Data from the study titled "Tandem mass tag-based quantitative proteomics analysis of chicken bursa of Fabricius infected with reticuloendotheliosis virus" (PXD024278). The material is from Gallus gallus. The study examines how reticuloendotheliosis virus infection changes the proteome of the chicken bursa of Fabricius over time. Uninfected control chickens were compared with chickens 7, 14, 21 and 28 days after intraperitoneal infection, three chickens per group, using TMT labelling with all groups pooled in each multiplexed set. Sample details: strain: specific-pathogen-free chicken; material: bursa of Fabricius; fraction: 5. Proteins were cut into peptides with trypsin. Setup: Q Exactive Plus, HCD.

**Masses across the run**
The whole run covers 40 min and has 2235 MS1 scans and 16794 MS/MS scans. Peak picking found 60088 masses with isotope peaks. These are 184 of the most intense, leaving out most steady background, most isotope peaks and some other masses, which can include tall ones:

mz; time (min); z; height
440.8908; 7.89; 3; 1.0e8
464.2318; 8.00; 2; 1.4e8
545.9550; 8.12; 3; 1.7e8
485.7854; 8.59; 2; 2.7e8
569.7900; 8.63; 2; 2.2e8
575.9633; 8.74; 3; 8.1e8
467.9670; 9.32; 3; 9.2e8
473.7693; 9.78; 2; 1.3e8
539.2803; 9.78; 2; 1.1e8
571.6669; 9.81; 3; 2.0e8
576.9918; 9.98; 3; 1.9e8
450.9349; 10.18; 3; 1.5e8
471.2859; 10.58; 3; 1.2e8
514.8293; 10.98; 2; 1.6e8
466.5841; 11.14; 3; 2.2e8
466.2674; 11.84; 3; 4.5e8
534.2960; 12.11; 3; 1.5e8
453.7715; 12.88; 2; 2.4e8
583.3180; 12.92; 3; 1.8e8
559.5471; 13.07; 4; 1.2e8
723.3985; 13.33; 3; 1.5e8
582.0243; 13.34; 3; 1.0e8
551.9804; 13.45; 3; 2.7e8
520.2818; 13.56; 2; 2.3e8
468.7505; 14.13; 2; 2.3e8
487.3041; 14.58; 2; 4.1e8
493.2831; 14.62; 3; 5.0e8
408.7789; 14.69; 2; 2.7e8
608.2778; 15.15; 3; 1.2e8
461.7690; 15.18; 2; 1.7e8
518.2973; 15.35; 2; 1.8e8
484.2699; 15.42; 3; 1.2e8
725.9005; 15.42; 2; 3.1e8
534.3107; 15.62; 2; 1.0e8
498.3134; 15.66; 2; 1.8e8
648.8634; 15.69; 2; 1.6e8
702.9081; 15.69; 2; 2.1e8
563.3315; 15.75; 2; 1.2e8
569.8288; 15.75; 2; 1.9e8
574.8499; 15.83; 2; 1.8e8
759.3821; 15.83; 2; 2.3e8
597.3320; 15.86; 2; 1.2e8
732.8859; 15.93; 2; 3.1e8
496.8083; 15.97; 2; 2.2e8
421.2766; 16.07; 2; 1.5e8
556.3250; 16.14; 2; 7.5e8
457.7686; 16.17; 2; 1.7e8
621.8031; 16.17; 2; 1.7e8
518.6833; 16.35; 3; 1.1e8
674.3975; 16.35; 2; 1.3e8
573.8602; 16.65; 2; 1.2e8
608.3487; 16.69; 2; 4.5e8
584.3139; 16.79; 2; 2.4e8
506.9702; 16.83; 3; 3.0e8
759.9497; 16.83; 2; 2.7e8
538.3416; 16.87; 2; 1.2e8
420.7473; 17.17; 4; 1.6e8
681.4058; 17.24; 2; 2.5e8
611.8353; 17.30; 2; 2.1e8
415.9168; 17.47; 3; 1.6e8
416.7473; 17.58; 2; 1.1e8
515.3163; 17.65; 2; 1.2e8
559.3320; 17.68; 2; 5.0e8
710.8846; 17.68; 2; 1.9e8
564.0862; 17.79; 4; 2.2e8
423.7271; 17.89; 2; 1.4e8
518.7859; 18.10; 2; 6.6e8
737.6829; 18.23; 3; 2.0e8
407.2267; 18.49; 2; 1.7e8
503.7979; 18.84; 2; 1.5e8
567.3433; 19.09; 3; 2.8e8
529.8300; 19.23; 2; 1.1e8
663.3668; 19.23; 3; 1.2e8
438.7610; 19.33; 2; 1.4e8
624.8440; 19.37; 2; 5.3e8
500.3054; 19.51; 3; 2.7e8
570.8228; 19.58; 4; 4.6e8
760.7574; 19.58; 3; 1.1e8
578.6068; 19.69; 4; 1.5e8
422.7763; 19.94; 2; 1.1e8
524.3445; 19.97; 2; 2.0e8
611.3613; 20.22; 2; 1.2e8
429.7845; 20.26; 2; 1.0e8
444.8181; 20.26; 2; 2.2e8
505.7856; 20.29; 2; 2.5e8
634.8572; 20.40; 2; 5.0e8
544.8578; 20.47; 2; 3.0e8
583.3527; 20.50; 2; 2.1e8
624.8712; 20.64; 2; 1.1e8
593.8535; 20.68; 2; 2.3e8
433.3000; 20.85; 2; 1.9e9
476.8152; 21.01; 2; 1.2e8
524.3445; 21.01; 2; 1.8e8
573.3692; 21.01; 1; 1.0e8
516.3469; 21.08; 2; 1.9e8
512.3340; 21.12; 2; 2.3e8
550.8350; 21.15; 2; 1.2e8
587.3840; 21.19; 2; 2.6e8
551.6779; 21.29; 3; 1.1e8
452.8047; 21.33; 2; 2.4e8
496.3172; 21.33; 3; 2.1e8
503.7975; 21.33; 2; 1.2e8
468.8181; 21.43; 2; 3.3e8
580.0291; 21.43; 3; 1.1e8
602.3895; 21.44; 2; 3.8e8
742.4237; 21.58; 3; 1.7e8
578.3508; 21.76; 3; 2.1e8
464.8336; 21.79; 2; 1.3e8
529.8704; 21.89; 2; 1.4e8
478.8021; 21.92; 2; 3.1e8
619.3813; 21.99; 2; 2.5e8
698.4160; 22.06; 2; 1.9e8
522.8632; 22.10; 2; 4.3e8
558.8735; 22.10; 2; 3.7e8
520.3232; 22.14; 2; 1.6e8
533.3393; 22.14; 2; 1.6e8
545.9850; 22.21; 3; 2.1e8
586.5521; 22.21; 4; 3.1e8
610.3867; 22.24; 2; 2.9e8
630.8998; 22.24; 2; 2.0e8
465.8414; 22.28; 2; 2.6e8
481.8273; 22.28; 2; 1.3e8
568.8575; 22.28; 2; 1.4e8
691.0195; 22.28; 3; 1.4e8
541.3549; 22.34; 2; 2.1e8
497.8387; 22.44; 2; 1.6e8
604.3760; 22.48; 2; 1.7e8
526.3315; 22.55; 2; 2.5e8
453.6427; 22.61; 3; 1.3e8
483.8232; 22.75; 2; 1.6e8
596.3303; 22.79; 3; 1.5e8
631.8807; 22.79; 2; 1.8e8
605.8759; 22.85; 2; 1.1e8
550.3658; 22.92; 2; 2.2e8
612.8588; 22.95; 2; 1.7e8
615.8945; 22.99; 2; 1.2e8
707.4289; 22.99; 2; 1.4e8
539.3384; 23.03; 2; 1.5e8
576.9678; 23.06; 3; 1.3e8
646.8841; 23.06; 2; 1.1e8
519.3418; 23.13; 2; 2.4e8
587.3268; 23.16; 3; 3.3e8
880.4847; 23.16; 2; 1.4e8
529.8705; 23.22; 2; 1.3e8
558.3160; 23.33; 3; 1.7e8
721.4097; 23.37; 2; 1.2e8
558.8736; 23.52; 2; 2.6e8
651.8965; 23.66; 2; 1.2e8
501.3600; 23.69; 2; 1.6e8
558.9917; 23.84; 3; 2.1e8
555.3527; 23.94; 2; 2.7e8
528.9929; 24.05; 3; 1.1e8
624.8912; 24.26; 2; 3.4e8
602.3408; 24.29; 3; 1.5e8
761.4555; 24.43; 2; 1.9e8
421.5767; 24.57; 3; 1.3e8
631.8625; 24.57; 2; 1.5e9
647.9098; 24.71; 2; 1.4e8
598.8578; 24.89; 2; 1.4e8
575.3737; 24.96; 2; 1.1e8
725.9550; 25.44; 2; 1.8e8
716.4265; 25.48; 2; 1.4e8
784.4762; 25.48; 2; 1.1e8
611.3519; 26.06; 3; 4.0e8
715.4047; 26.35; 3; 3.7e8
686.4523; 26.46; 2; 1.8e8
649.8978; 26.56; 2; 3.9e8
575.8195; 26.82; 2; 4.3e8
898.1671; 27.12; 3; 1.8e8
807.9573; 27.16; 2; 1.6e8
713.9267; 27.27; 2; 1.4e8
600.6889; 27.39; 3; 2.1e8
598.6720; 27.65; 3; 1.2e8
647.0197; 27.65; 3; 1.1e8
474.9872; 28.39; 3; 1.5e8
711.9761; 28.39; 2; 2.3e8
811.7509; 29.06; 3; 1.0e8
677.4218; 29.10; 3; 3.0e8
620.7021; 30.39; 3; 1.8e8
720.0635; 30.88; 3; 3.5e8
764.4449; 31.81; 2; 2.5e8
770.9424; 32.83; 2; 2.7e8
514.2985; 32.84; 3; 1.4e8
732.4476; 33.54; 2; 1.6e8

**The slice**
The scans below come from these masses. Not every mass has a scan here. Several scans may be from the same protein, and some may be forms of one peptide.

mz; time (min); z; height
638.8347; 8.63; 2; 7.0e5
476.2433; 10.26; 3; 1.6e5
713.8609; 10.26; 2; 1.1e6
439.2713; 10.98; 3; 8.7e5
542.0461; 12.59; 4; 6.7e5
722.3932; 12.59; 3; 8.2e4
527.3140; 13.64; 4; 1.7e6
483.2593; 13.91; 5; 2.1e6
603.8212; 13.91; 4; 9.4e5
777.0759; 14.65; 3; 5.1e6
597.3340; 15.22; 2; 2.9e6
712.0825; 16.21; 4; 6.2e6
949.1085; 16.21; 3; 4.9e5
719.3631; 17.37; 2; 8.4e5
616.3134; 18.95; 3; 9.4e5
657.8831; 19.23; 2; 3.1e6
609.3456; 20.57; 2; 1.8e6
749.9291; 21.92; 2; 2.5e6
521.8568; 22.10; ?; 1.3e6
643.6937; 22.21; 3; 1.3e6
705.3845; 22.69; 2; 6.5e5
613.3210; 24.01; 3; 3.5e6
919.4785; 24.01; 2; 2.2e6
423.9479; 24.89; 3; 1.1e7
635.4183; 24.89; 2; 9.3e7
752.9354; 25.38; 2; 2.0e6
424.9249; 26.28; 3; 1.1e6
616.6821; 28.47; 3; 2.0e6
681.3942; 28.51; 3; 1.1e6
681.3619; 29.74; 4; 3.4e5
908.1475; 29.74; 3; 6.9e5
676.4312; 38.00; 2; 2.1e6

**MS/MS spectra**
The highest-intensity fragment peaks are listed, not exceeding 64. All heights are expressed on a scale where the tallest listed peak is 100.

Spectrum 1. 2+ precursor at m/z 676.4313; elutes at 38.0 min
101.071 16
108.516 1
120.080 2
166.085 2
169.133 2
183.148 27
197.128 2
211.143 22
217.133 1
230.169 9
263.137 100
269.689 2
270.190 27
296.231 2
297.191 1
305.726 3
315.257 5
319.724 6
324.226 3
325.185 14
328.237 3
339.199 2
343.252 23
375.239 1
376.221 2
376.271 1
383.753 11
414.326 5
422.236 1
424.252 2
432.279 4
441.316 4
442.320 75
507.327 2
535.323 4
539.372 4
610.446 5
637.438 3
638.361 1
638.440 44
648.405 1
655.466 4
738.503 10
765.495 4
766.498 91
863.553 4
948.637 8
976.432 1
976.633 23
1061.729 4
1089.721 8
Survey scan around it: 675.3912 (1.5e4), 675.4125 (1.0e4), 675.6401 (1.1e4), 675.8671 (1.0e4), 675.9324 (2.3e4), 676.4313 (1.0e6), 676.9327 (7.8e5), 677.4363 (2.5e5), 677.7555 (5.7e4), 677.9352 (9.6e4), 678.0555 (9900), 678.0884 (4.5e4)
Possible peptides:
1) [+229.1629]-IVPVQPLIPF | secure, 99%
Source protein: Kininogen 1 (KNG1, A0A8V0YNC4)
Peaks accounted for: y2 at 263.137, b5 at 766.498, b2 at 442.320, b4 at 638.440, int(PL-28) at 183.148, b7 at 976.633, b1 at 343.252, int(PL) at 211.143, imm. Q at 101.071, int(PVQ) at 325.185, a5 at 738.503, intact tag at 230.169, a7 at 948.637, b8 at 1089.721, a1 at 315.257, a4 at 610.446, a2 at 414.326, b6 at 863.553, int(PVQPL) at 535.323, a8 at 1061.729, b3 at 539.372, int(PLI) at 324.226, int(QPL) at 339.199, y1 at 166.085, int(VP) at 197.128, int(VP-28) at 169.133, y3 at 376.221, int(VPVQ) at 424.252, imm. F at 120.080, int(PVQP) at 422.236, int(PVQPLI) at 648.405

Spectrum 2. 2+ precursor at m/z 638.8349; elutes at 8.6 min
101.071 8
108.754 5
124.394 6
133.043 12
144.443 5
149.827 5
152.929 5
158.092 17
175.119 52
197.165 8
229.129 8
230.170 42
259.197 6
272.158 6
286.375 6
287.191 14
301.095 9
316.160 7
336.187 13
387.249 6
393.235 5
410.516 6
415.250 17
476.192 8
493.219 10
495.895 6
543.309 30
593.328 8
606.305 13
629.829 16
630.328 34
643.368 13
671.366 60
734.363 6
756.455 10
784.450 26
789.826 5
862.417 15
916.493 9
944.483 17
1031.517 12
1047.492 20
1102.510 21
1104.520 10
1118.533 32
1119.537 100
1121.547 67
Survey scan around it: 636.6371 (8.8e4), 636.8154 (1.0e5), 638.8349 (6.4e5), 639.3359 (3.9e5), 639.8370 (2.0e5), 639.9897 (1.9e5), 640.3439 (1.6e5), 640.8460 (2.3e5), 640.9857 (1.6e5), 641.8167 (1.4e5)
Possible peptides:
1) [+229.1629]-GQQQLC[+57.0215]SAR | secure, 99%
Source protein: t-SNARE coiled-coil homology domain-containing protein (LOC112529982, A0A8V0XAI2)
Peaks accounted for: b4 at 671.366, y1 at 175.119, intact tag at 230.170, parent-17(2+) at 630.328, b3 at 543.309, b5 at 784.450, y1-17 at 158.092, b6 at 944.483, b2 at 415.250, parent-18(2+) at 629.829, y7 at 862.417, b1 at 287.191, y5 at 606.305, a4 at 643.368, imm. C(cam) at 133.043, b7 at 1031.517, y4 at 493.219, a5 at 756.455, a6 at 916.493, y2-17 at 229.129, imm. Q at 101.071, y4-17 at 476.192, y3-17 at 316.160, y6 at 734.363, a1 at 259.197

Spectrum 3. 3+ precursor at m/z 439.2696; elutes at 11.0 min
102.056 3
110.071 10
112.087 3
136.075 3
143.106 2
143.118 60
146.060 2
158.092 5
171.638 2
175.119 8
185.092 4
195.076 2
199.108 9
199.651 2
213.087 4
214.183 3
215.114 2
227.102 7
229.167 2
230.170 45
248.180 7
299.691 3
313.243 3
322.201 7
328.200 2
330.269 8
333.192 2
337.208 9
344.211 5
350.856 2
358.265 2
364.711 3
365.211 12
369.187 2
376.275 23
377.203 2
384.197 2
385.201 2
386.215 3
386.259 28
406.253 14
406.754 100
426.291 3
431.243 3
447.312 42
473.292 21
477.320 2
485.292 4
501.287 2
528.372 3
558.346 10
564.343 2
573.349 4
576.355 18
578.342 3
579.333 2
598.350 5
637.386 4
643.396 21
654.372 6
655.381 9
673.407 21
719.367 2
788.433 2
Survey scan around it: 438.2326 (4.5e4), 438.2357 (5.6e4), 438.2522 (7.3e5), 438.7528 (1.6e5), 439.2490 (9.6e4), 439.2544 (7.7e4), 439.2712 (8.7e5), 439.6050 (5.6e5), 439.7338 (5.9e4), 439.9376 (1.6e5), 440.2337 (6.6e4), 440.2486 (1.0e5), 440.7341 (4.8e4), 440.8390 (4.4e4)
Possible peptides: no reliable match

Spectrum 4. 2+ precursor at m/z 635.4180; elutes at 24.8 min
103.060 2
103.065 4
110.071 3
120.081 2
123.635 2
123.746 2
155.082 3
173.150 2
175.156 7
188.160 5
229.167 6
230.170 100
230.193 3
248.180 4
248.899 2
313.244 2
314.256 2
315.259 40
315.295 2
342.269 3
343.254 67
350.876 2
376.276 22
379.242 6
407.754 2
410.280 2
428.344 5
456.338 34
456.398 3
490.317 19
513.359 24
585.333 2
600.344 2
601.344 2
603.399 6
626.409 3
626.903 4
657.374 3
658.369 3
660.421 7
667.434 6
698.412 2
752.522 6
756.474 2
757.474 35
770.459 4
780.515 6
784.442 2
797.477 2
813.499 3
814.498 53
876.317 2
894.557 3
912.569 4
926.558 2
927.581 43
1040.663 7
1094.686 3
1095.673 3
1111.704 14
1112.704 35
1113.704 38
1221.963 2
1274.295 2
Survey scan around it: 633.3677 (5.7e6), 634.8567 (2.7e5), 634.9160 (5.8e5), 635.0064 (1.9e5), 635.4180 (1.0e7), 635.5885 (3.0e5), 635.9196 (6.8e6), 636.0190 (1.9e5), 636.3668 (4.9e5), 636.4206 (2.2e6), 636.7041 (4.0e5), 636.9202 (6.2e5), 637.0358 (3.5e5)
Possible peptides:
1) [+229.1629]-ILGPGLNK[+229.1629] | secure, 99%
Source protein: Ribosomal protein (RPL10A, F6SU35)
Peaks accounted for: intact tag at 230.170, b1 at 343.254, y6 at 814.498, y7 at 927.581, a1 at 315.259, y5 at 757.474, b2 at 456.338, b3 at 513.359, y1 at 376.276, y2 at 490.317, y4 at 660.421, y5(2+) at 379.242, a6 at 752.522, b5 at 667.434, y3 at 603.399, b6 at 780.515, a2 at 428.344, parent-17(2+) at 626.903, parent-18(2+) at 626.409, int(GP) at 155.082, b7 at 894.557, y6-17 at 797.477, y6(2+) at 407.754

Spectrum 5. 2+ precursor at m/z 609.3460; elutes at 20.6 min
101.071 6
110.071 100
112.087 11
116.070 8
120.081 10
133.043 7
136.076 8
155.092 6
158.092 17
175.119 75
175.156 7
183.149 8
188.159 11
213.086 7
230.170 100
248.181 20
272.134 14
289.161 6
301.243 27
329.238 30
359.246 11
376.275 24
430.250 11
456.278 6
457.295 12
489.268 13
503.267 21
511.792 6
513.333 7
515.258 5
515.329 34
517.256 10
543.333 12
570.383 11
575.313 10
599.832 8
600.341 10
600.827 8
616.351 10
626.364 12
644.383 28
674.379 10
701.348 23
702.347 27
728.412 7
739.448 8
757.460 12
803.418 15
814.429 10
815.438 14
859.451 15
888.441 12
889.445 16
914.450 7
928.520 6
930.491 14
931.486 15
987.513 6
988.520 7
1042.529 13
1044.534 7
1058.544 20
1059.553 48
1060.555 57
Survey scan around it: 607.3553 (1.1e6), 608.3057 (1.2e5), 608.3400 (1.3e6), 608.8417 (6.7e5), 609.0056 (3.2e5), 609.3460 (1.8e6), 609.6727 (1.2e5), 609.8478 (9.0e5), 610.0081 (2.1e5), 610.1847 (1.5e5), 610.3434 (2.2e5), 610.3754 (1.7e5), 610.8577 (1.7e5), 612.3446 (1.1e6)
Possible peptides:
1) [+229.1629]-VQIC[+57.0215]EALR | favoured, 75%
Source protein: Matrilin 2 (MATN2, A0A8V0YIR4), if the peptide is right
Peaks accounted for: intact tag at 230.170, y1 at 175.119, b1 at 329.238, a1 at 301.243, y1-17 at 158.092, y7 at 889.445, b6 M+1 at 931.486, b5 at 859.451, b6 at 930.491, b2 at 457.295, imm. R-17 at 112.087, b3 at 570.383, y3 at 359.246, parent-18(2+) at 600.341, parent-17(2+) at 600.827, imm. C(cam) at 133.043, imm. Q at 101.071

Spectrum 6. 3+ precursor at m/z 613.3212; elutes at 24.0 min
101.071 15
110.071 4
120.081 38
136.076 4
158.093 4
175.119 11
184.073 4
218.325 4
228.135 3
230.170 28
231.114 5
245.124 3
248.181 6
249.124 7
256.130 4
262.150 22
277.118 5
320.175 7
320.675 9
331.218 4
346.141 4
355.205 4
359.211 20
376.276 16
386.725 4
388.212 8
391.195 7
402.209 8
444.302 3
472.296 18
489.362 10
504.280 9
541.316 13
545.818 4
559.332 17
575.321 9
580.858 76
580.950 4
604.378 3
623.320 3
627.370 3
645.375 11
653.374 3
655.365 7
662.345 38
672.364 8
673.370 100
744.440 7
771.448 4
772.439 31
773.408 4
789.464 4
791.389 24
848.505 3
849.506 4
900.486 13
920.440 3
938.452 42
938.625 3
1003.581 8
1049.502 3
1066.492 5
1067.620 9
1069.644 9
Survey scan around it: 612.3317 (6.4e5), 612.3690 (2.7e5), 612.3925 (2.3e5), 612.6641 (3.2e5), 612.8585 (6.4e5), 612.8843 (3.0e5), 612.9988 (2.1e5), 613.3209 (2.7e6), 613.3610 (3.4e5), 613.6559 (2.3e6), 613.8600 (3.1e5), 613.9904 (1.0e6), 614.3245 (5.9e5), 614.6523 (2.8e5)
Possible peptides:
1) [+229.1629]-EISNVQFESAIESR | secure, 99%
Source protein: MICOS complex subunit MIC27 (APOOL, Q5ZK55)
Peaks accounted for: b4 at 673.370, y8 at 938.452, imm. F at 120.081, y6 at 662.345, b5 at 772.439, intact tag at 230.170, y7 at 791.389, y2 at 262.150, b1 at 359.211, b2 at 472.296, b3 at 559.332, imm. Q at 101.071, b6 at 900.486, b3-18 at 541.316, y1 at 175.119, a4 at 645.375, y5 at 575.321, y4 at 504.280, int(FE-28) at 249.124, b4-18 at 655.365, y3 at 391.195, a5 at 744.440, int(FE) at 277.118, a1 at 331.218, y1-17 at 158.093, y2-17 at 245.124, y8-18 at 920.440, a2 at 444.302, y9-17 at 1049.502, int(VQ) at 228.135

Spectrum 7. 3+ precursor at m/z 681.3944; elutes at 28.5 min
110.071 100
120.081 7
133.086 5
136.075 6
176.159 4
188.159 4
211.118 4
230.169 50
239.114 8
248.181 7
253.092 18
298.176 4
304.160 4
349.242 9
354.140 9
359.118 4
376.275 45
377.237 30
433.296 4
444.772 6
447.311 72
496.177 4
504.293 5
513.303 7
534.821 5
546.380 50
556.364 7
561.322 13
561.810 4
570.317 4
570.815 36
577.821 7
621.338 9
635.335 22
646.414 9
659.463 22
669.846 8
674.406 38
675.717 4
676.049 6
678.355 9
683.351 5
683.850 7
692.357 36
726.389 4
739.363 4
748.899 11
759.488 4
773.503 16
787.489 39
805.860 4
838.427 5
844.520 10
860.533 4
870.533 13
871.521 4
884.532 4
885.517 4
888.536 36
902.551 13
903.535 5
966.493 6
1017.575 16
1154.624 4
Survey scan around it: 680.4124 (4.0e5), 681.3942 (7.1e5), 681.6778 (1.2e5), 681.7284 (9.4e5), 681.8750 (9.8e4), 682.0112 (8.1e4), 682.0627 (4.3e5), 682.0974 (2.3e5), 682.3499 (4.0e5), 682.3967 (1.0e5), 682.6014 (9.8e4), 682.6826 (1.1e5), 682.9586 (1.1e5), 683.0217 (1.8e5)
Possible peptides:
1) [+229.1629]-FPSLLTHN[+0.9840]ENLVAK[+229.1629] | secure, 99%
Source protein: Ribosomal protein (RPL10A, F6SU35)
Peaks accounted for: imm. H at 110.071, y2 at 447.311, intact tag at 230.169, y3 at 546.380, y1 at 376.275, b5 at 787.489, b4 at 674.406, b10(2+) at 692.357, b6 at 888.536, b8(2+) at 570.815, b1 at 377.237, b9(2+) at 635.335, y4 at 659.463, int(HN[+0.9840]) at 253.092, y7 at 1017.575, y5 at 773.503, b6-18 at 870.533, y6 at 902.551, b3 at 561.322, b11(2+) at 748.899, a4 at 646.414, a1 at 349.242, int(THN[+0.9840]) at 354.140, int(TH) at 239.114, imm. F at 120.081, y8(2+) at 577.821, b10-17(2+) at 683.850, b7(2+) at 513.303, parent-17(3+) M+1 at 676.049, b10-18(2+) at 683.351, b7-18(2+) at 504.293, y8 at 1154.624, b8-18(2+) at 561.810, int(TH-28) at 211.118, int(HN[+0.9840]EN) at 496.177, int(N[+0.9840]EN) at 359.118, y6-17 at 885.517, parent-17(3+) at 675.717, y6-18 at 884.532, int(PSL) at 298.176

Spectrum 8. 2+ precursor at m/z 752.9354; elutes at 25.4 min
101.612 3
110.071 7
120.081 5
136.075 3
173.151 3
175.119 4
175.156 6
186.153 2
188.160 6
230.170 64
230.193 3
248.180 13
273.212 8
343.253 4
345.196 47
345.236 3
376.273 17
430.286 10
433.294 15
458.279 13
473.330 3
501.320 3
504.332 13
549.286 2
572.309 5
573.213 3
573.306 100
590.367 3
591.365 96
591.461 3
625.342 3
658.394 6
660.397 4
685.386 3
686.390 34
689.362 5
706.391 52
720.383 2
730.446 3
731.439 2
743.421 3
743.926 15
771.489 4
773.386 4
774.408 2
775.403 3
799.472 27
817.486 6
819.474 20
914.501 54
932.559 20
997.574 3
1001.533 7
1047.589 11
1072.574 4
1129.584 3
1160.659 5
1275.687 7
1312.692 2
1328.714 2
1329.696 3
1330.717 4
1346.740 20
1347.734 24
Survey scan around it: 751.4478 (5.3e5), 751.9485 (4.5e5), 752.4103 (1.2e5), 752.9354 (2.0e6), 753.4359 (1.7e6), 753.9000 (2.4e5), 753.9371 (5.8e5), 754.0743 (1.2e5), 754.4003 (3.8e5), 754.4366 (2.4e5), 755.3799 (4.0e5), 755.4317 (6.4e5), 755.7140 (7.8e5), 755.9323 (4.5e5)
Possible peptides:
1) [+229.1629]-DLDLLDQSK[+229.1629] | favoured, 65%
2) [+229.1629]-DLLDLDSQK[+229.1629] | outside chance, 5%
3) [+229.1629]-DLLDLDQSK[+229.1629] | outside chance, 5%
Peaks accounted for under the best match: b3 at 573.306, y3 at 591.365, intact tag at 230.170, b6 at 914.501, y4 at 706.391, b1 at 345.196, b4 at 686.390, b5 at 799.472, y6 at 932.559, y5 at 819.474, y1 at 376.273, parent-18(2+) at 743.926, b2 at 458.279, y7 at 1047.589, a2 at 430.286, a4 at 658.394, y8 at 1160.659, y4-17 at 689.362, b8 at 1129.584

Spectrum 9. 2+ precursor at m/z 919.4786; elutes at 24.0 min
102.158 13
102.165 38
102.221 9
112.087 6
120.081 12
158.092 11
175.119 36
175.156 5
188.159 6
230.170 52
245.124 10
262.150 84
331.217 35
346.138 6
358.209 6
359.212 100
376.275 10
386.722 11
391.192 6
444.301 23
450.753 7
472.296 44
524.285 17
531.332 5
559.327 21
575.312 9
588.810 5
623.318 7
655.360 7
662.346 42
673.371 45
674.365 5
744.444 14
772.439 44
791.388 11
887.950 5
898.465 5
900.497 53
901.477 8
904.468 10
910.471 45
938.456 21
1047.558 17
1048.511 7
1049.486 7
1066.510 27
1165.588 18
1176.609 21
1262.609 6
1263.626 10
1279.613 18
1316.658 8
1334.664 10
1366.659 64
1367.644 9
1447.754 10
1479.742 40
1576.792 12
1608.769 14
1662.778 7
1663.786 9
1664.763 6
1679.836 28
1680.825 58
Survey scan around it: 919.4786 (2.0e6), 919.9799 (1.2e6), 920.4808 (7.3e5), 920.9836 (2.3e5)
The same neutral mass as scan 6, at another charge and at about the same time. Recurring here: scan 6's b6, y1, y2, y3, y5, y6, y7 and y8.
Possible peptides:
1) [+229.1629]-EISNVQFESAIESR | secure, 99%
Source protein: MICOS complex subunit MIC27 (APOOL, Q5ZK55)
Peaks accounted for: b1 at 359.212, y2 at 262.150, y12 at 1366.659, b6 at 900.497, intact tag at 230.170, b4 at 673.371, parent-18(2+) at 910.471, b2 at 472.296, b5 at 772.439, y6 at 662.346, y13 at 1479.742, y1 at 175.119, a1 at 331.217, y9 at 1066.510, a2 at 444.301, y8 at 938.456, b8 at 1176.609, b3 at 559.327, y11 at 1279.613, y10 at 1165.588, b7 at 1047.558, a5 at 744.444, imm. F at 120.081, b12 at 1576.792, y1-17 at 158.092, y7 at 791.388, b10 at 1334.664, b9 at 1263.626, b11 at 1447.754, y2-17 at 245.124, y5 at 575.312, b10-18 at 1316.658, y9-17 at 1049.486, b4-18 at 655.360, y9-18 at 1048.511, y3 at 391.192, imm. R-17 at 112.087, y11-17 at 1262.609, a3 at 531.332

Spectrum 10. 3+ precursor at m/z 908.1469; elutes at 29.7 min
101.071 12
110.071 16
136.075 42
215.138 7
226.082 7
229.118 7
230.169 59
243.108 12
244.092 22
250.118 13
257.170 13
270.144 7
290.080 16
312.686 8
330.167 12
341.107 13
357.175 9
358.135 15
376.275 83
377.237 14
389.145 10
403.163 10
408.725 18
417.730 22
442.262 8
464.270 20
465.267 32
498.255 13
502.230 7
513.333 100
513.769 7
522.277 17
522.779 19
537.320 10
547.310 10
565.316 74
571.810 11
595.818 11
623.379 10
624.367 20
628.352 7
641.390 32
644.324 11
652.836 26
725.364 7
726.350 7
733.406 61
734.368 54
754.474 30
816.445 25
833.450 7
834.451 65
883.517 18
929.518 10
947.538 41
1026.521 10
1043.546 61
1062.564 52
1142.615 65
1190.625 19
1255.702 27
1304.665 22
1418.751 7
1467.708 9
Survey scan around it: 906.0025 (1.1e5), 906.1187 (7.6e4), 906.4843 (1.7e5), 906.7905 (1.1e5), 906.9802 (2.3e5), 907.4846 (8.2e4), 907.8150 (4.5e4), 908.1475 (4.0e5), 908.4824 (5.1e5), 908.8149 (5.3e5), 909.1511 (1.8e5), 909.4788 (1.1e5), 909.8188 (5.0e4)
Possible peptides:
1) [+229.1629]-FSTPATLDQNYIVC[+57.0215]ELQHK[+229.1629] | secure, 99%
Source protein: Probable ATP-dependent RNA helicase DDX10 (DDX10, Q5ZJF6)
Peaks accounted for: y2 at 513.333, y1 at 376.275, b3 at 565.316, b6 at 834.451, y7 at 1142.615, y6 at 1043.546, b5 at 733.406, intact tag at 230.169, b8 at 1062.564, imm. Y at 136.075, b7 at 947.538, y3 at 641.390, y4 at 754.474, y8 at 1255.702, b6-18 at 816.445, b10 at 1304.665, int(DQ) at 244.092, y3-17 at 624.367, b2 at 464.270, b9 at 1190.625, y6(2+) M+1 at 522.779, y5 at 883.517, y6(2+) at 522.277, int(C[+57.0215]E) at 290.080, imm. H at 110.071, int(DQN) at 358.135, b1 at 377.237, y2(2+) at 257.170, int(PATLD) at 498.255, int(TLD) at 330.167, int(QN) at 243.108, imm. Q at 101.071, y7(2+) at 571.810, int(VC[+57.0215]E) at 389.145, y3-18 at 623.379, b7-18 at 929.518, int(C[+57.0215]EL) at 403.163, b3-18 at 547.310, y6-17 at 1026.521, a3 at 537.320, int(LDQ) at 357.175, y3-17(2+) at 312.686, y5(2+) at 442.262, y8(2+) at 628.352, y9 at 1418.751, y6-17(2+) at 513.769, int(IVC[+57.0215]E) at 502.230, int(TPA) at 270.144, int(LD) at 229.118, int(TL) at 215.138

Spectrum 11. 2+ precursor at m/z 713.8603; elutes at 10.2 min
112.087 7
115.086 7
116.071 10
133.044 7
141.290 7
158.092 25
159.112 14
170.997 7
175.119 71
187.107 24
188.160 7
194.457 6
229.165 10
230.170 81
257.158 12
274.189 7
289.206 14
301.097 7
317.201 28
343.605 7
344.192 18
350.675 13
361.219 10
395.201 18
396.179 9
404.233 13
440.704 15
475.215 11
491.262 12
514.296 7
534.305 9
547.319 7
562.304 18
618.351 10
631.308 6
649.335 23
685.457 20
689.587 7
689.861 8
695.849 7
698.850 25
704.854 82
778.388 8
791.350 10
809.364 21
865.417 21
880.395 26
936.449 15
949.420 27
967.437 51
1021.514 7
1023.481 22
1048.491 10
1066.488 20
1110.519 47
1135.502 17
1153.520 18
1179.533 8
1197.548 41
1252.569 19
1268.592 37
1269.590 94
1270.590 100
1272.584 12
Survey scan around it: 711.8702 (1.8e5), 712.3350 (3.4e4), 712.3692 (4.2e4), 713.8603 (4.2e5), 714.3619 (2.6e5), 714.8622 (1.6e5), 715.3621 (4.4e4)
Possible peptides:
1) [+229.1629]-SSSASC[+57.0215]ASVSVR | secure, 99%
Source protein: Diphthine--ammonia ligase (DPH6, A0A8V0XTU5)
Peaks accounted for: parent-18(2+) at 704.854, intact tag at 230.170, y1 at 175.119, b8 at 967.437, y11 at 1110.519, b1 at 317.201, b8-18 at 949.420, b7 at 880.395, y1-17 at 158.092, int(SV) at 187.107, b5 at 649.335, y10 at 1023.481, b6 at 809.364, y8 at 865.417, b9 at 1066.488, y3-17 at 344.192, b10 at 1153.520, b4 at 562.304, y9 at 936.449, int(SV-28) at 159.112, a1 at 289.206, b2 at 404.233, b3 at 491.262, y2-17 at 257.158, y6 at 618.351, b9-18 at 1048.491, y3 at 361.219, b6-18 at 791.350, a4 at 534.305, y7 at 778.388, imm. C(cam) at 133.044, y2 at 274.189, y5 at 547.319, imm. R-17 at 112.087

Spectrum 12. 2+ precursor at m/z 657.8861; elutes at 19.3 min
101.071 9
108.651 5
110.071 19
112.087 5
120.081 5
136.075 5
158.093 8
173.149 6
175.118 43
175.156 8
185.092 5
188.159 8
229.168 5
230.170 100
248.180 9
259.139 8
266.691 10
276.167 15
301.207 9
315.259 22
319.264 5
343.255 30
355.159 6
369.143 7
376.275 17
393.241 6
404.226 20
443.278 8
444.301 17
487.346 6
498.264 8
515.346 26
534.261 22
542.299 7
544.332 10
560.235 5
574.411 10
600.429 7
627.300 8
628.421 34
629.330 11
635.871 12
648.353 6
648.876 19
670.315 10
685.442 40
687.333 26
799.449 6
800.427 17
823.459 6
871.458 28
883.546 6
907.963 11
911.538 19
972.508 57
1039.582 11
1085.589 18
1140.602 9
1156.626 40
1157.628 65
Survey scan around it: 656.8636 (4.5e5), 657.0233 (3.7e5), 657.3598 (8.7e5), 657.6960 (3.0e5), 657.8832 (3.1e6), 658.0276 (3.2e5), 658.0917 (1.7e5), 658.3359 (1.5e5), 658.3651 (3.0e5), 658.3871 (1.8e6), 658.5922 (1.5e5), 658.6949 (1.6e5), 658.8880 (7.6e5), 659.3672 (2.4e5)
Possible peptides:
1) [+229.1629]-LTALGPEQTR | probable, 90%
Source protein: E3 ubiquitin-protein ligase (UBR2, A0A8V0Z730)
Peaks accounted for: intact tag at 230.170, y9 at 972.508, y1 at 175.118, b5 at 685.442, b4 at 628.421, b1 at 343.255, y8 at 871.458, b3 at 515.346, y6 at 687.333, a1 at 315.259, y3 at 404.226, b7 at 911.538, parent-18(2+) at 648.876, y7 at 800.427, b2 at 444.301, y2 at 276.167, b8 at 1039.582, y6-17 at 670.315, imm. Q at 101.071, y2-17 at 259.139, y1-17 at 158.093, a4 at 600.429, int(PEQ) at 355.159, a3 at 487.346, a7 at 883.546, imm. R-17 at 112.087

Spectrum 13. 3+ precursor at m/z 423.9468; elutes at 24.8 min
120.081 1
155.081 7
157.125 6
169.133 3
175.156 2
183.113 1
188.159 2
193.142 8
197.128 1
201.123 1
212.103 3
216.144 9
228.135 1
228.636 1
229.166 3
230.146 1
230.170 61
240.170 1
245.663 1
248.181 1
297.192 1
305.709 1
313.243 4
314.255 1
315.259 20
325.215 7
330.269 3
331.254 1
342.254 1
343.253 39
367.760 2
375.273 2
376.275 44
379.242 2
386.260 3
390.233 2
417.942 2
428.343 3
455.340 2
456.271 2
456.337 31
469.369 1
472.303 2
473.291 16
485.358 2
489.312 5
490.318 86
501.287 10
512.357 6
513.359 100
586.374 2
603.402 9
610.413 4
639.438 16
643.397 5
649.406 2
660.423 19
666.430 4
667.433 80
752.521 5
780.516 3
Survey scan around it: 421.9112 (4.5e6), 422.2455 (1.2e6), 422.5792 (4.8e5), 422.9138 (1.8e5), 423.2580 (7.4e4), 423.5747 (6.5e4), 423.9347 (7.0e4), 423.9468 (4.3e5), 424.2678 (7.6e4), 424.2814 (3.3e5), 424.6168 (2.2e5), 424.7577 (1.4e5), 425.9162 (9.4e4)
Same neutral mass as scan 4, in a different charge state and at about the same time. Recurring here: that scan's b3, b5, b6, y1, y2, y3, y4 and y5(2+).
Possible peptides:
1) [+229.1629]-ILGPGLNK[+229.1629] | secure, 99%
Source protein: Ribosomal protein (RPL10A, F6SU35)
Peaks accounted for: b3 at 513.359, y2 at 490.318, b5 at 667.433, intact tag at 230.170, y1 at 376.275, b1 at 343.253, b2 at 456.337, a1 at 315.259, y4 at 660.423, y2-17 at 473.291, a5 at 639.438, y3 at 603.402, int(GP) at 155.081, a6 at 752.521, y4-17 at 643.397, b4 at 610.413, b6 at 780.516, a2 at 428.343, int(GPG) at 212.103, parent-18(3+) at 417.942, y5(2+) at 379.242, y3-17 at 586.374, y2(2+) at 245.663, int(LN) at 228.135

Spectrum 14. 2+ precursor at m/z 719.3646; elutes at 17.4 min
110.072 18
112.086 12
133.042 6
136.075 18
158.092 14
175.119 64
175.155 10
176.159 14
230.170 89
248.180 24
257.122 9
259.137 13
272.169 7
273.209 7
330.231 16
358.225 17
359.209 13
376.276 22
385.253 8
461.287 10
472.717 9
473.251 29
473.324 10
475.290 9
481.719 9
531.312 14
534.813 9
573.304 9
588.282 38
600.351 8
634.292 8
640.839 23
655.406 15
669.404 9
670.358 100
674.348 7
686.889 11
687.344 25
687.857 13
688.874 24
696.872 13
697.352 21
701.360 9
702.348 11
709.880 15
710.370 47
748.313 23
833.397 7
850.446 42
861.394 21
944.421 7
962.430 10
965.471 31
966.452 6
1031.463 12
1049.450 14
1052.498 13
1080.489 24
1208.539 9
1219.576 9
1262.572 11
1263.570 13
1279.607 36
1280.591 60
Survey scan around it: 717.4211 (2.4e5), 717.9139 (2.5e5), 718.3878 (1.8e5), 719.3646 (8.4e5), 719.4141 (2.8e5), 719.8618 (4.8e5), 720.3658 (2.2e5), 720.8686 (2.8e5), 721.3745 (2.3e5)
Possible peptides:
1) [+229.1629]-QDDC[+57.0215]LTSLTR | secure, 99%
Source protein: E3 ubiquitin-protein ligase (UBR2, A0A8V0Z730)
Peaks accounted for: intact tag at 230.170, y1 at 175.119, parent-18(2+) at 710.370, y7 at 850.446, b3 at 588.282, y8 at 965.471, b2 at 473.251, y9 at 1080.489, b4 at 748.313, b5 at 861.394, b1 at 358.225, a1 at 330.231, y1-17 at 158.092, y2-17 at 259.137, imm. R-17 at 112.086, b7-18 at 1031.463, b6 at 962.430, a5 at 833.397, b6-18 at 944.421, imm. C(cam) at 133.042

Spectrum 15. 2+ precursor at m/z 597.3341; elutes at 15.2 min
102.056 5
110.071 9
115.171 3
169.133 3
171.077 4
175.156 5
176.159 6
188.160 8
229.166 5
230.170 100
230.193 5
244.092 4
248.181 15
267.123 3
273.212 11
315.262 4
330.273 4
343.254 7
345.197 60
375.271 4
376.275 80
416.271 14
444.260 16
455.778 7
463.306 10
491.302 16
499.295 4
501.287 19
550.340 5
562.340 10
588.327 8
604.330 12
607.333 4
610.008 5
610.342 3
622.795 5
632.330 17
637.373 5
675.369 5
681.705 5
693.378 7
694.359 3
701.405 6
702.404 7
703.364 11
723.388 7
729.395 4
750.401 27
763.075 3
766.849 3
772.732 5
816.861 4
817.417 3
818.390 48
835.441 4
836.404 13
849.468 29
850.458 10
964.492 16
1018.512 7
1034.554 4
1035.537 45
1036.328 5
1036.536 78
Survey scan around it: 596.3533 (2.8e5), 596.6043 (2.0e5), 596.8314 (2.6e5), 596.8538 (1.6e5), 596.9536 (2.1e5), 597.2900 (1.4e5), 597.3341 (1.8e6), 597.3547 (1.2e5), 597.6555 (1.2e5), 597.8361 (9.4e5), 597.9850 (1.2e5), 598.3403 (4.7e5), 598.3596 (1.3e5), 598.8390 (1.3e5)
Possible peptides:
1) [+229.1629]-DVGMADK[+229.1629] | secure, 99%
Source protein: Dynactin subunit 4 (DCTN4, E1BQQ5)
Peaks accounted for: intact tag at 230.170, y1 at 376.275, b1 at 345.197, b6 at 818.390, y6 at 849.468, y5 at 750.401, b3 at 501.287, b4 at 632.330, y2 at 491.302, a2 at 416.271, a4 at 604.330, b5 at 703.364, y3 at 562.340, parent-18(2+) at 588.327, y4 at 693.378, y4-18 at 675.369

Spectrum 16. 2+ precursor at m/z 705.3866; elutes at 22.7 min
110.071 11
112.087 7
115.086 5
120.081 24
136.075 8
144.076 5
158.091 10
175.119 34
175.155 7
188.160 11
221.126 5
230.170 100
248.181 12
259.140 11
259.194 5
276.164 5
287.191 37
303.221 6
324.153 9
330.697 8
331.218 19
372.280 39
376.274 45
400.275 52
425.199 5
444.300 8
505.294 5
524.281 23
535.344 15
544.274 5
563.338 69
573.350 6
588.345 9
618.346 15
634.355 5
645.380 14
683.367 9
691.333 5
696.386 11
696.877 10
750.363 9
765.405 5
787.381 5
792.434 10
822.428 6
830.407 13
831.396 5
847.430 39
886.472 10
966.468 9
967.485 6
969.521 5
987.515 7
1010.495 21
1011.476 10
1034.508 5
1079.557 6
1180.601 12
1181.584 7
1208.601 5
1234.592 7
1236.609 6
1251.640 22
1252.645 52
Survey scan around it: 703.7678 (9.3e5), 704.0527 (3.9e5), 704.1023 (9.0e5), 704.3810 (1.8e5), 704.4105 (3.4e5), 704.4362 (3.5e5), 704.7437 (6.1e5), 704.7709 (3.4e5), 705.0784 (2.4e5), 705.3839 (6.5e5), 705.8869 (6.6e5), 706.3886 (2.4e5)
Possible peptides:
1) [+229.1629]-GIYPPETFTR | secure, 99%
Source protein: Mitotic spindle assembly checkpoint protein MAD2A (MAD2L1, A0A1L1RLV7)
Peaks accounted for: intact tag at 230.170, b3 at 563.338, b2 at 400.275, a2 at 372.280, y7 at 847.430, b1 at 287.191, y1 at 175.119, imm. F at 120.081, y4 at 524.281, y8 at 1010.495, a3 at 535.344, y7-17 at 830.407, y2-17 at 259.140, y1-17 at 158.091, parent-17(2+) at 696.877, int(PPE) at 324.153, imm. Y at 136.075, imm. R-17 at 112.087, y2 at 276.164, int(PPET) at 425.199, b7-18 at 969.521, a1 at 259.194

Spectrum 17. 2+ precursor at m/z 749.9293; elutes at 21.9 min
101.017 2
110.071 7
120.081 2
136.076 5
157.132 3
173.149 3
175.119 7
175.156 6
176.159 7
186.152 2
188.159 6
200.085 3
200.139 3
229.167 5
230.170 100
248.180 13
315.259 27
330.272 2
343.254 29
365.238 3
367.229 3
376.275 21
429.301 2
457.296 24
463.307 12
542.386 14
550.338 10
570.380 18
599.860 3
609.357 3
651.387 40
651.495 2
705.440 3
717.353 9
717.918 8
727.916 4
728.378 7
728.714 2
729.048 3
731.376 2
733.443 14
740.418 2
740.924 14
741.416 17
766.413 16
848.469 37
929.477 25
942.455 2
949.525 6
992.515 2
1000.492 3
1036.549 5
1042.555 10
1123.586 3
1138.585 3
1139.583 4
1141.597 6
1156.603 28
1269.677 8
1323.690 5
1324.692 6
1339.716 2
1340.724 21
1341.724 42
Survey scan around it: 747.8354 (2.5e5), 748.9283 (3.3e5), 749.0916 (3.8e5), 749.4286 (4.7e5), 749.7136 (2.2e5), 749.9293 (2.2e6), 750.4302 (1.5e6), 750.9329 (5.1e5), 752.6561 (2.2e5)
Possible peptides:
1) [+229.1629]-INLYDTSSK[+229.1629] | secure, 99%
Source protein: Uncharacterized protein (RCJMB04_5d16, Q5F3W8)
Peaks accounted for: intact tag at 230.170, y4 at 651.387, b5 at 848.469, b1 at 343.254, y8 at 1156.603, a1 at 315.259, y6 at 929.477, b2 at 457.296, y1 at 376.275, b3 at 570.380, parent-17(2+) at 741.416, y5 at 766.413, a3 at 542.386, parent-18(2+) at 740.924, b4 at 733.443, y2 at 463.307, y7 at 1042.555, y3 at 550.338, b6 at 949.525, b7 at 1036.549, imm. Y at 136.076, y8-17 at 1139.583, b8 at 1123.586, y8-18 at 1138.585, a2 at 429.301

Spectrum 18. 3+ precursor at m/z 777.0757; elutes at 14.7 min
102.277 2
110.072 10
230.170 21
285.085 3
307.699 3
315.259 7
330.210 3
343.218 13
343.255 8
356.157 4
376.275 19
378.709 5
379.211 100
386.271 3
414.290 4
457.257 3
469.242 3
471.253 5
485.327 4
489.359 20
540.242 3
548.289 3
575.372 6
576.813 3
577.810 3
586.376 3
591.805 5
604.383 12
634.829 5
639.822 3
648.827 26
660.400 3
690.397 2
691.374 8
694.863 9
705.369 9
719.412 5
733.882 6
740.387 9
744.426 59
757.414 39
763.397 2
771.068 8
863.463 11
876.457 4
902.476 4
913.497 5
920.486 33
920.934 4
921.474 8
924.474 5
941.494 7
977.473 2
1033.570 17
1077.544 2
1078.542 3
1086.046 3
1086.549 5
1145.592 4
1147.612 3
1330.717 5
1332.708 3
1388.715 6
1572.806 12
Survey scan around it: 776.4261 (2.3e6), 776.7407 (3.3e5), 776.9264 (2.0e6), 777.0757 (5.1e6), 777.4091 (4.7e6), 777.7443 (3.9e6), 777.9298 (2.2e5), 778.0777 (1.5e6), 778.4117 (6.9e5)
Possible peptides:
1) [+229.1629]-RQQDPSPGSNLGSGDDLK[+229.1629] | secure, 99%
Source protein: Core-binding factor subunit beta (RCJMB04_3c8, Q5ZM50)
Peaks accounted for: b4(2+) at 379.211, b4 at 757.414, y7 at 920.486, b10(2+) at 648.827, intact tag at 230.170, y2 at 489.359, y1 at 376.275, y8 at 1033.570, y3 at 604.383, y14 at 1572.806, y6 at 863.463, y12(2+) at 694.863, b4-17 at 740.387, b11(2+) at 705.369, parent-18(3+) at 771.068, b6 at 941.494, b12(2+) at 733.882, y12 at 1388.715, b6(2+) at 471.253, b9(2+) at 591.805, a6 at 913.497, b6-17 at 924.474, y4 at 719.412, int(PGSN) at 356.157, b16(2+) at 920.934, y7-18 at 902.476, b1 at 386.271, b8-17 at 1078.542, y3-18 at 586.376, int(PSPGSN) at 540.242, b8(2+) at 548.289, int(PGSNL) at 469.242, b10-18(2+) at 639.822, y9 at 1147.612, b17(2+) at 977.473

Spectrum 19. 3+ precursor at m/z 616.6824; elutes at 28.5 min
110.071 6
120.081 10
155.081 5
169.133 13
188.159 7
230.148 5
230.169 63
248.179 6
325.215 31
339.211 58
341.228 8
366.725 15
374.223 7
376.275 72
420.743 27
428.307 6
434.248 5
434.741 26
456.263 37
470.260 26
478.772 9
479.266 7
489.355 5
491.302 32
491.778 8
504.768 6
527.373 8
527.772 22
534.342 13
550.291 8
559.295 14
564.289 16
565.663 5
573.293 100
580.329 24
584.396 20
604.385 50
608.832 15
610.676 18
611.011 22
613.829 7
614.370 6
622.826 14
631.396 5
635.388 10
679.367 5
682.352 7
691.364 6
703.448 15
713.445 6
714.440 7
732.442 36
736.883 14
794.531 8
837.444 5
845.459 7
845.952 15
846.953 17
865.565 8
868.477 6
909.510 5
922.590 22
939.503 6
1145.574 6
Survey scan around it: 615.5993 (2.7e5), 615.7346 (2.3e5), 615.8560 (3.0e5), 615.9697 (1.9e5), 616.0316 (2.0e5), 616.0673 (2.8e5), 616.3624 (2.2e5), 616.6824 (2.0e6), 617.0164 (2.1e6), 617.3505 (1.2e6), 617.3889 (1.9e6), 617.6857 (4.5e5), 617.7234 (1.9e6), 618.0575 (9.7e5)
Possible peptides: unassigned

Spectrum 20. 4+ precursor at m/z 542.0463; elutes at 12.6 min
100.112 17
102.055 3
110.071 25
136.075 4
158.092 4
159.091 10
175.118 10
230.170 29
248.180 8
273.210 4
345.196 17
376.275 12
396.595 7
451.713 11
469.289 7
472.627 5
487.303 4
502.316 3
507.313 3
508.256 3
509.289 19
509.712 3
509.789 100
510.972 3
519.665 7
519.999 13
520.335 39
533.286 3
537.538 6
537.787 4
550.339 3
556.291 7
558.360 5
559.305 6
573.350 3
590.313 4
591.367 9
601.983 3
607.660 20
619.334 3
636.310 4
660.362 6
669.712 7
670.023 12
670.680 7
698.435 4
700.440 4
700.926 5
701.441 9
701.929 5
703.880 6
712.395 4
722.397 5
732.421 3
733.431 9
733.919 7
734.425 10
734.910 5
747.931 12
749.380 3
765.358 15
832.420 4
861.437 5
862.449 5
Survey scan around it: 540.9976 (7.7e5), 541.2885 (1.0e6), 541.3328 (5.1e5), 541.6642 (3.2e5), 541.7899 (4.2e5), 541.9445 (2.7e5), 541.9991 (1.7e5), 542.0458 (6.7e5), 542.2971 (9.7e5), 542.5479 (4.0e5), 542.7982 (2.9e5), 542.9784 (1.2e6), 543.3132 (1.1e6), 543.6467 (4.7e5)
Possible peptides:
1) [+229.1629]-DPNWSNERPNK[+229.1629]PPR | probable, 90%
Source protein: Protein CASC3 (CASC3, A0A8V0ZST0)
Peaks accounted for: intact tag at 230.170, y13(3+) at 607.660, b1 at 345.196, imm. W at 159.091, y1 at 175.118, y6(2+) at 469.289, b3 at 556.291, parent-18(4+) at 537.538, y10-17(2+) at 703.880, y10(2+) at 712.395, y1-17 at 158.092, parent-17(4+) at 537.787, imm. E at 102.055

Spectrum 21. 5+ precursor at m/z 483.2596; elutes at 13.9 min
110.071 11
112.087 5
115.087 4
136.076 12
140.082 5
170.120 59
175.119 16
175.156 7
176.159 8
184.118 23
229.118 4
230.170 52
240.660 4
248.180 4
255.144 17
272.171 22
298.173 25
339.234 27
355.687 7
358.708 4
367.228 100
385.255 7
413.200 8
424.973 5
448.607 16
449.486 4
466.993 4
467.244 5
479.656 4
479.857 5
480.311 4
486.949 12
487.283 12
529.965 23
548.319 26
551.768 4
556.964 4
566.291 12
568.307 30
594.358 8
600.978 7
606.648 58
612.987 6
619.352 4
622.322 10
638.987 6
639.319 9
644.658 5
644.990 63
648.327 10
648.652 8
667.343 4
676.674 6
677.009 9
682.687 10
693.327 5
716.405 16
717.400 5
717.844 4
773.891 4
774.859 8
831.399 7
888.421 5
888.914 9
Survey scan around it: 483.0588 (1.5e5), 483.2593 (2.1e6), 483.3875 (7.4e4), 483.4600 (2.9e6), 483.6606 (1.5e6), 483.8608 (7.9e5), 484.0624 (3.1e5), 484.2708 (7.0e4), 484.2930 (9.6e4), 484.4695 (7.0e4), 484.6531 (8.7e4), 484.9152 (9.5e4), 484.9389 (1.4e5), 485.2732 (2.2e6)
Possible peptides:
1) [+229.1629]-HLDDDEDRK[+229.1629]NPAYIPR | secure, 99%
Source protein: Protein CASC3 (CASC3, A0A8V0ZST0)
Peaks accounted for: b1 at 367.228, y14(3+) at 644.990, y13(3+) at 606.648, intact tag at 230.170, y12(3+) at 568.307, a1 at 339.234, y4 at 548.319, b3(2+) at 298.173, b1(2+) at 184.118, y11(3+) at 529.965, y2 at 272.171, y2-17 at 255.144, y9(3+) at 448.607, y6 at 716.405, y1 at 175.119, b10(3+) at 566.291, y10(3+) M+1 at 487.283, imm. Y at 136.076, y10(3+) at 486.949, imm. H at 110.071, y15(3+) at 682.687, b12(3+) at 622.322, b13(3+) M+1 at 677.009, b5(2+) at 413.200, y8(2+) at 594.358, b4(2+) at 355.687, y3 at 385.255, b13(3+) at 676.674, imm. R-17 at 112.087, parent-17(5+) at 479.857, b2 at 480.311, parent-18(5+) at 479.656, y6(2+) at 358.708, y5 at 619.352, int(LD) at 229.118, b2(2+) at 240.660

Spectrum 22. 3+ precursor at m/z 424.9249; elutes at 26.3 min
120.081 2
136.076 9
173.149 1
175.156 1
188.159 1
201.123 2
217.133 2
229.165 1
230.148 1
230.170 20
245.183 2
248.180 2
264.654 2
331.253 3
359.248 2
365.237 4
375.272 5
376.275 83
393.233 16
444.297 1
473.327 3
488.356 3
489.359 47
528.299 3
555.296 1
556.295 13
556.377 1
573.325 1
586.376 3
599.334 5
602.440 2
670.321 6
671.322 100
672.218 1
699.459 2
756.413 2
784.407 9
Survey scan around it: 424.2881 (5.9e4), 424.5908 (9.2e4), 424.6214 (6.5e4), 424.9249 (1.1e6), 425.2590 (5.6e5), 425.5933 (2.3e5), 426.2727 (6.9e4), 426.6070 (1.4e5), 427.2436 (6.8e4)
Possible peptides: no reliable match

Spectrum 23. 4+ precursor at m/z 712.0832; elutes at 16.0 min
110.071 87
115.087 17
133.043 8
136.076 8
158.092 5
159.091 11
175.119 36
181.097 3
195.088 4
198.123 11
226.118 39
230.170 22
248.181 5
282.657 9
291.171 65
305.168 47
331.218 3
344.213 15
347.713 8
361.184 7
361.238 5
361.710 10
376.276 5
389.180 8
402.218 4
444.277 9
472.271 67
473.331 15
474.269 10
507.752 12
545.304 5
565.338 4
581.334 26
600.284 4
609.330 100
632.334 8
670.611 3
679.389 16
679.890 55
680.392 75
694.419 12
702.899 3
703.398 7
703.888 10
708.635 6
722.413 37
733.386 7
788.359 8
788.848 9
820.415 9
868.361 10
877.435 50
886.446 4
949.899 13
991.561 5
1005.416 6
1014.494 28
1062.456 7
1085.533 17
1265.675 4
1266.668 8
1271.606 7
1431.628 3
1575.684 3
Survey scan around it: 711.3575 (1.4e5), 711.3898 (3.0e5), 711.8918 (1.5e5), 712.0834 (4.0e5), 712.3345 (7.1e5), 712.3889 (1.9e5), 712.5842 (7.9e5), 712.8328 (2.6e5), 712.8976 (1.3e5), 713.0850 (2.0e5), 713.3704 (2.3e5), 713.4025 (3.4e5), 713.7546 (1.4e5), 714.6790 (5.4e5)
Possible peptides:
1) [+229.1629]-NQHIPQYC[+57.0215]GSC[+57.0215]WAHGSTSALADR | secure, 99%
Source protein: Cathepsin Z (CTSZ, A0A8V0YVC1)
Peaks accounted for: b3 at 609.330, imm. H at 110.071, b2 at 472.271, y9 at 877.435, b3(2+) at 305.168, int(PQ) at 226.118, b4 at 722.413, y1 at 175.119, y10 at 1014.494, a3 at 581.334, intact tag at 230.170, y11 at 1085.533, b1 at 344.213, y17(2+) at 949.899, y10(2+) at 507.752, a4 at 694.419, imm. W at 159.091, int(PQ-28) at 198.123, b4(2+) at 361.710, y16(2+) at 868.361, y4 at 474.269, y8 at 820.415, a2 at 444.277, int(PQY) at 389.180, y15(2+) at 788.359, imm. C(cam) at 133.043, imm. Y at 136.076, y6 at 632.334, y3 at 361.184, y19(2+) at 1062.456, y12 at 1271.606, y7 at 733.386, y18-17(2+) at 1005.416, y19(3+) at 708.635, y5 at 545.304, y1-17 at 158.092, int(HG) at 195.088, y3(2+) at 181.097, y15 at 1575.684, y13 at 1431.628

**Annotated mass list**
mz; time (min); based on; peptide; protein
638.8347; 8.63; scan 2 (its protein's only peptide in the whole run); [+229.1629]-GQQQLC[+57.0215]SAR; t-SNARE coiled-coil homology domain-containing protein (A0A8V0XAI2) (rests on one peptide)
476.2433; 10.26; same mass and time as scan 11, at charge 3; [+229.1629]-SSSASC[+57.0215]ASVSVR; DPH6
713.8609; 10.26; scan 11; [+229.1629]-SSSASC[+57.0215]ASVSVR; DPH6
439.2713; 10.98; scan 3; unknown; -
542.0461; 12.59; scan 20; [+229.1629]-DPNWSNERPNK[+229.1629]PPR; CASC3
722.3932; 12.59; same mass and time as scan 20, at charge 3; [+229.1629]-DPNWSNERPNK[+229.1629]PPR; CASC3
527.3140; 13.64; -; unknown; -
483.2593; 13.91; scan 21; [+229.1629]-HLDDDEDRK[+229.1629]NPAYIPR; CASC3
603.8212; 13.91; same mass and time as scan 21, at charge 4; [+229.1629]-HLDDDEDRK[+229.1629]NPAYIPR; CASC3
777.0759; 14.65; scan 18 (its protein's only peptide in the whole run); [+229.1629]-RQQDPSPGSNLGSGDDLK[+229.1629]; Core-binding factor subunit beta (Q5ZM50) (rests on one peptide)
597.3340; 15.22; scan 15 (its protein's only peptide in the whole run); [+229.1629]-DVGMADK[+229.1629]; DCTN4 (rests on one peptide)
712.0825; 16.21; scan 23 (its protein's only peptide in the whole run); [+229.1629]-NQHIPQYC[+57.0215]GSC[+57.0215]WAHGSTSALADR; CTSZ (rests on one peptide)
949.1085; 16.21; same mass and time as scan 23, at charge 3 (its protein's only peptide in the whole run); [+229.1629]-NQHIPQYC[+57.0215]GSC[+57.0215]WAHGSTSALADR; CTSZ (rests on one peptide)
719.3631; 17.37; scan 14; [+229.1629]-QDDC[+57.0215]LTSLTR; UBR2
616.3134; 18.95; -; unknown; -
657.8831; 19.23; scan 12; [+229.1629]-LTALGPEQTR; UBR2
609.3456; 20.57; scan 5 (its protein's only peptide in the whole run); [+229.1629]-VQIC[+57.0215]EALR (uncertain); MATN2, if the peptide is right (rests on one peptide)
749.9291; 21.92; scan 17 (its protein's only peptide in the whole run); [+229.1629]-INLYDTSSK[+229.1629]; Uncharacterized protein (Q5F3W8) (rests on one peptide)
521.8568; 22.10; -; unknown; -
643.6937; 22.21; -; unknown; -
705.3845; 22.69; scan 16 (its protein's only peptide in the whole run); [+229.1629]-GIYPPETFTR; MAD2L1 (rests on one peptide)
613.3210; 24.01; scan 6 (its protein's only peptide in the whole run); [+229.1629]-EISNVQFESAIESR; APOOL (rests on one peptide)
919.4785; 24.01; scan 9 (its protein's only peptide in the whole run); [+229.1629]-EISNVQFESAIESR; APOOL (rests on one peptide)
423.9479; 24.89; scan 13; [+229.1629]-ILGPGLNK[+229.1629]; RPL10A
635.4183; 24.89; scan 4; [+229.1629]-ILGPGLNK[+229.1629]; RPL10A
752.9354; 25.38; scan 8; [+229.1629]-DLDLLDQSK[+229.1629] (uncertain); -
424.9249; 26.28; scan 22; unknown; -
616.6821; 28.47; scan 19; unknown; -
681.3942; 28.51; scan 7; [+229.1629]-FPSLLTHN[+0.9840]ENLVAK[+229.1629]; RPL10A
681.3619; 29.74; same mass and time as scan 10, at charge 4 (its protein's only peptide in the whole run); [+229.1629]-FSTPATLDQNYIVC[+57.0215]ELQHK[+229.1629]; DDX10 (rests on one peptide)
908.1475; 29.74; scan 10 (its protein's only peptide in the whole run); [+229.1629]-FSTPATLDQNYIVC[+57.0215]ELQHK[+229.1629]; DDX10 (rests on one peptide)
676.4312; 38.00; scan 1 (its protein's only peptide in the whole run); [+229.1629]-IVPVQPLIPF; KNG1 (rests on one peptide)

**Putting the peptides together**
- Scans 4, 7 and 13: 2 peptides of Ribosomal protein (RPL10A, F6SU35). These scans cover residues 123-130 and 134-147 of its 217 residues.
- Scans 12 and 14: 2 peptides of E3 ubiquitin-protein ligase (UBR2, A0A8V0Z730). These scans cover residues 1122-1131 and 1391-1400 of its 1784 residues.
- Scans 20 and 21: 2 peptides of Protein CASC3 (CASC3, A0A8V0ZST0). These scans cover residues 131-146 and 231-244 of its 655 residues.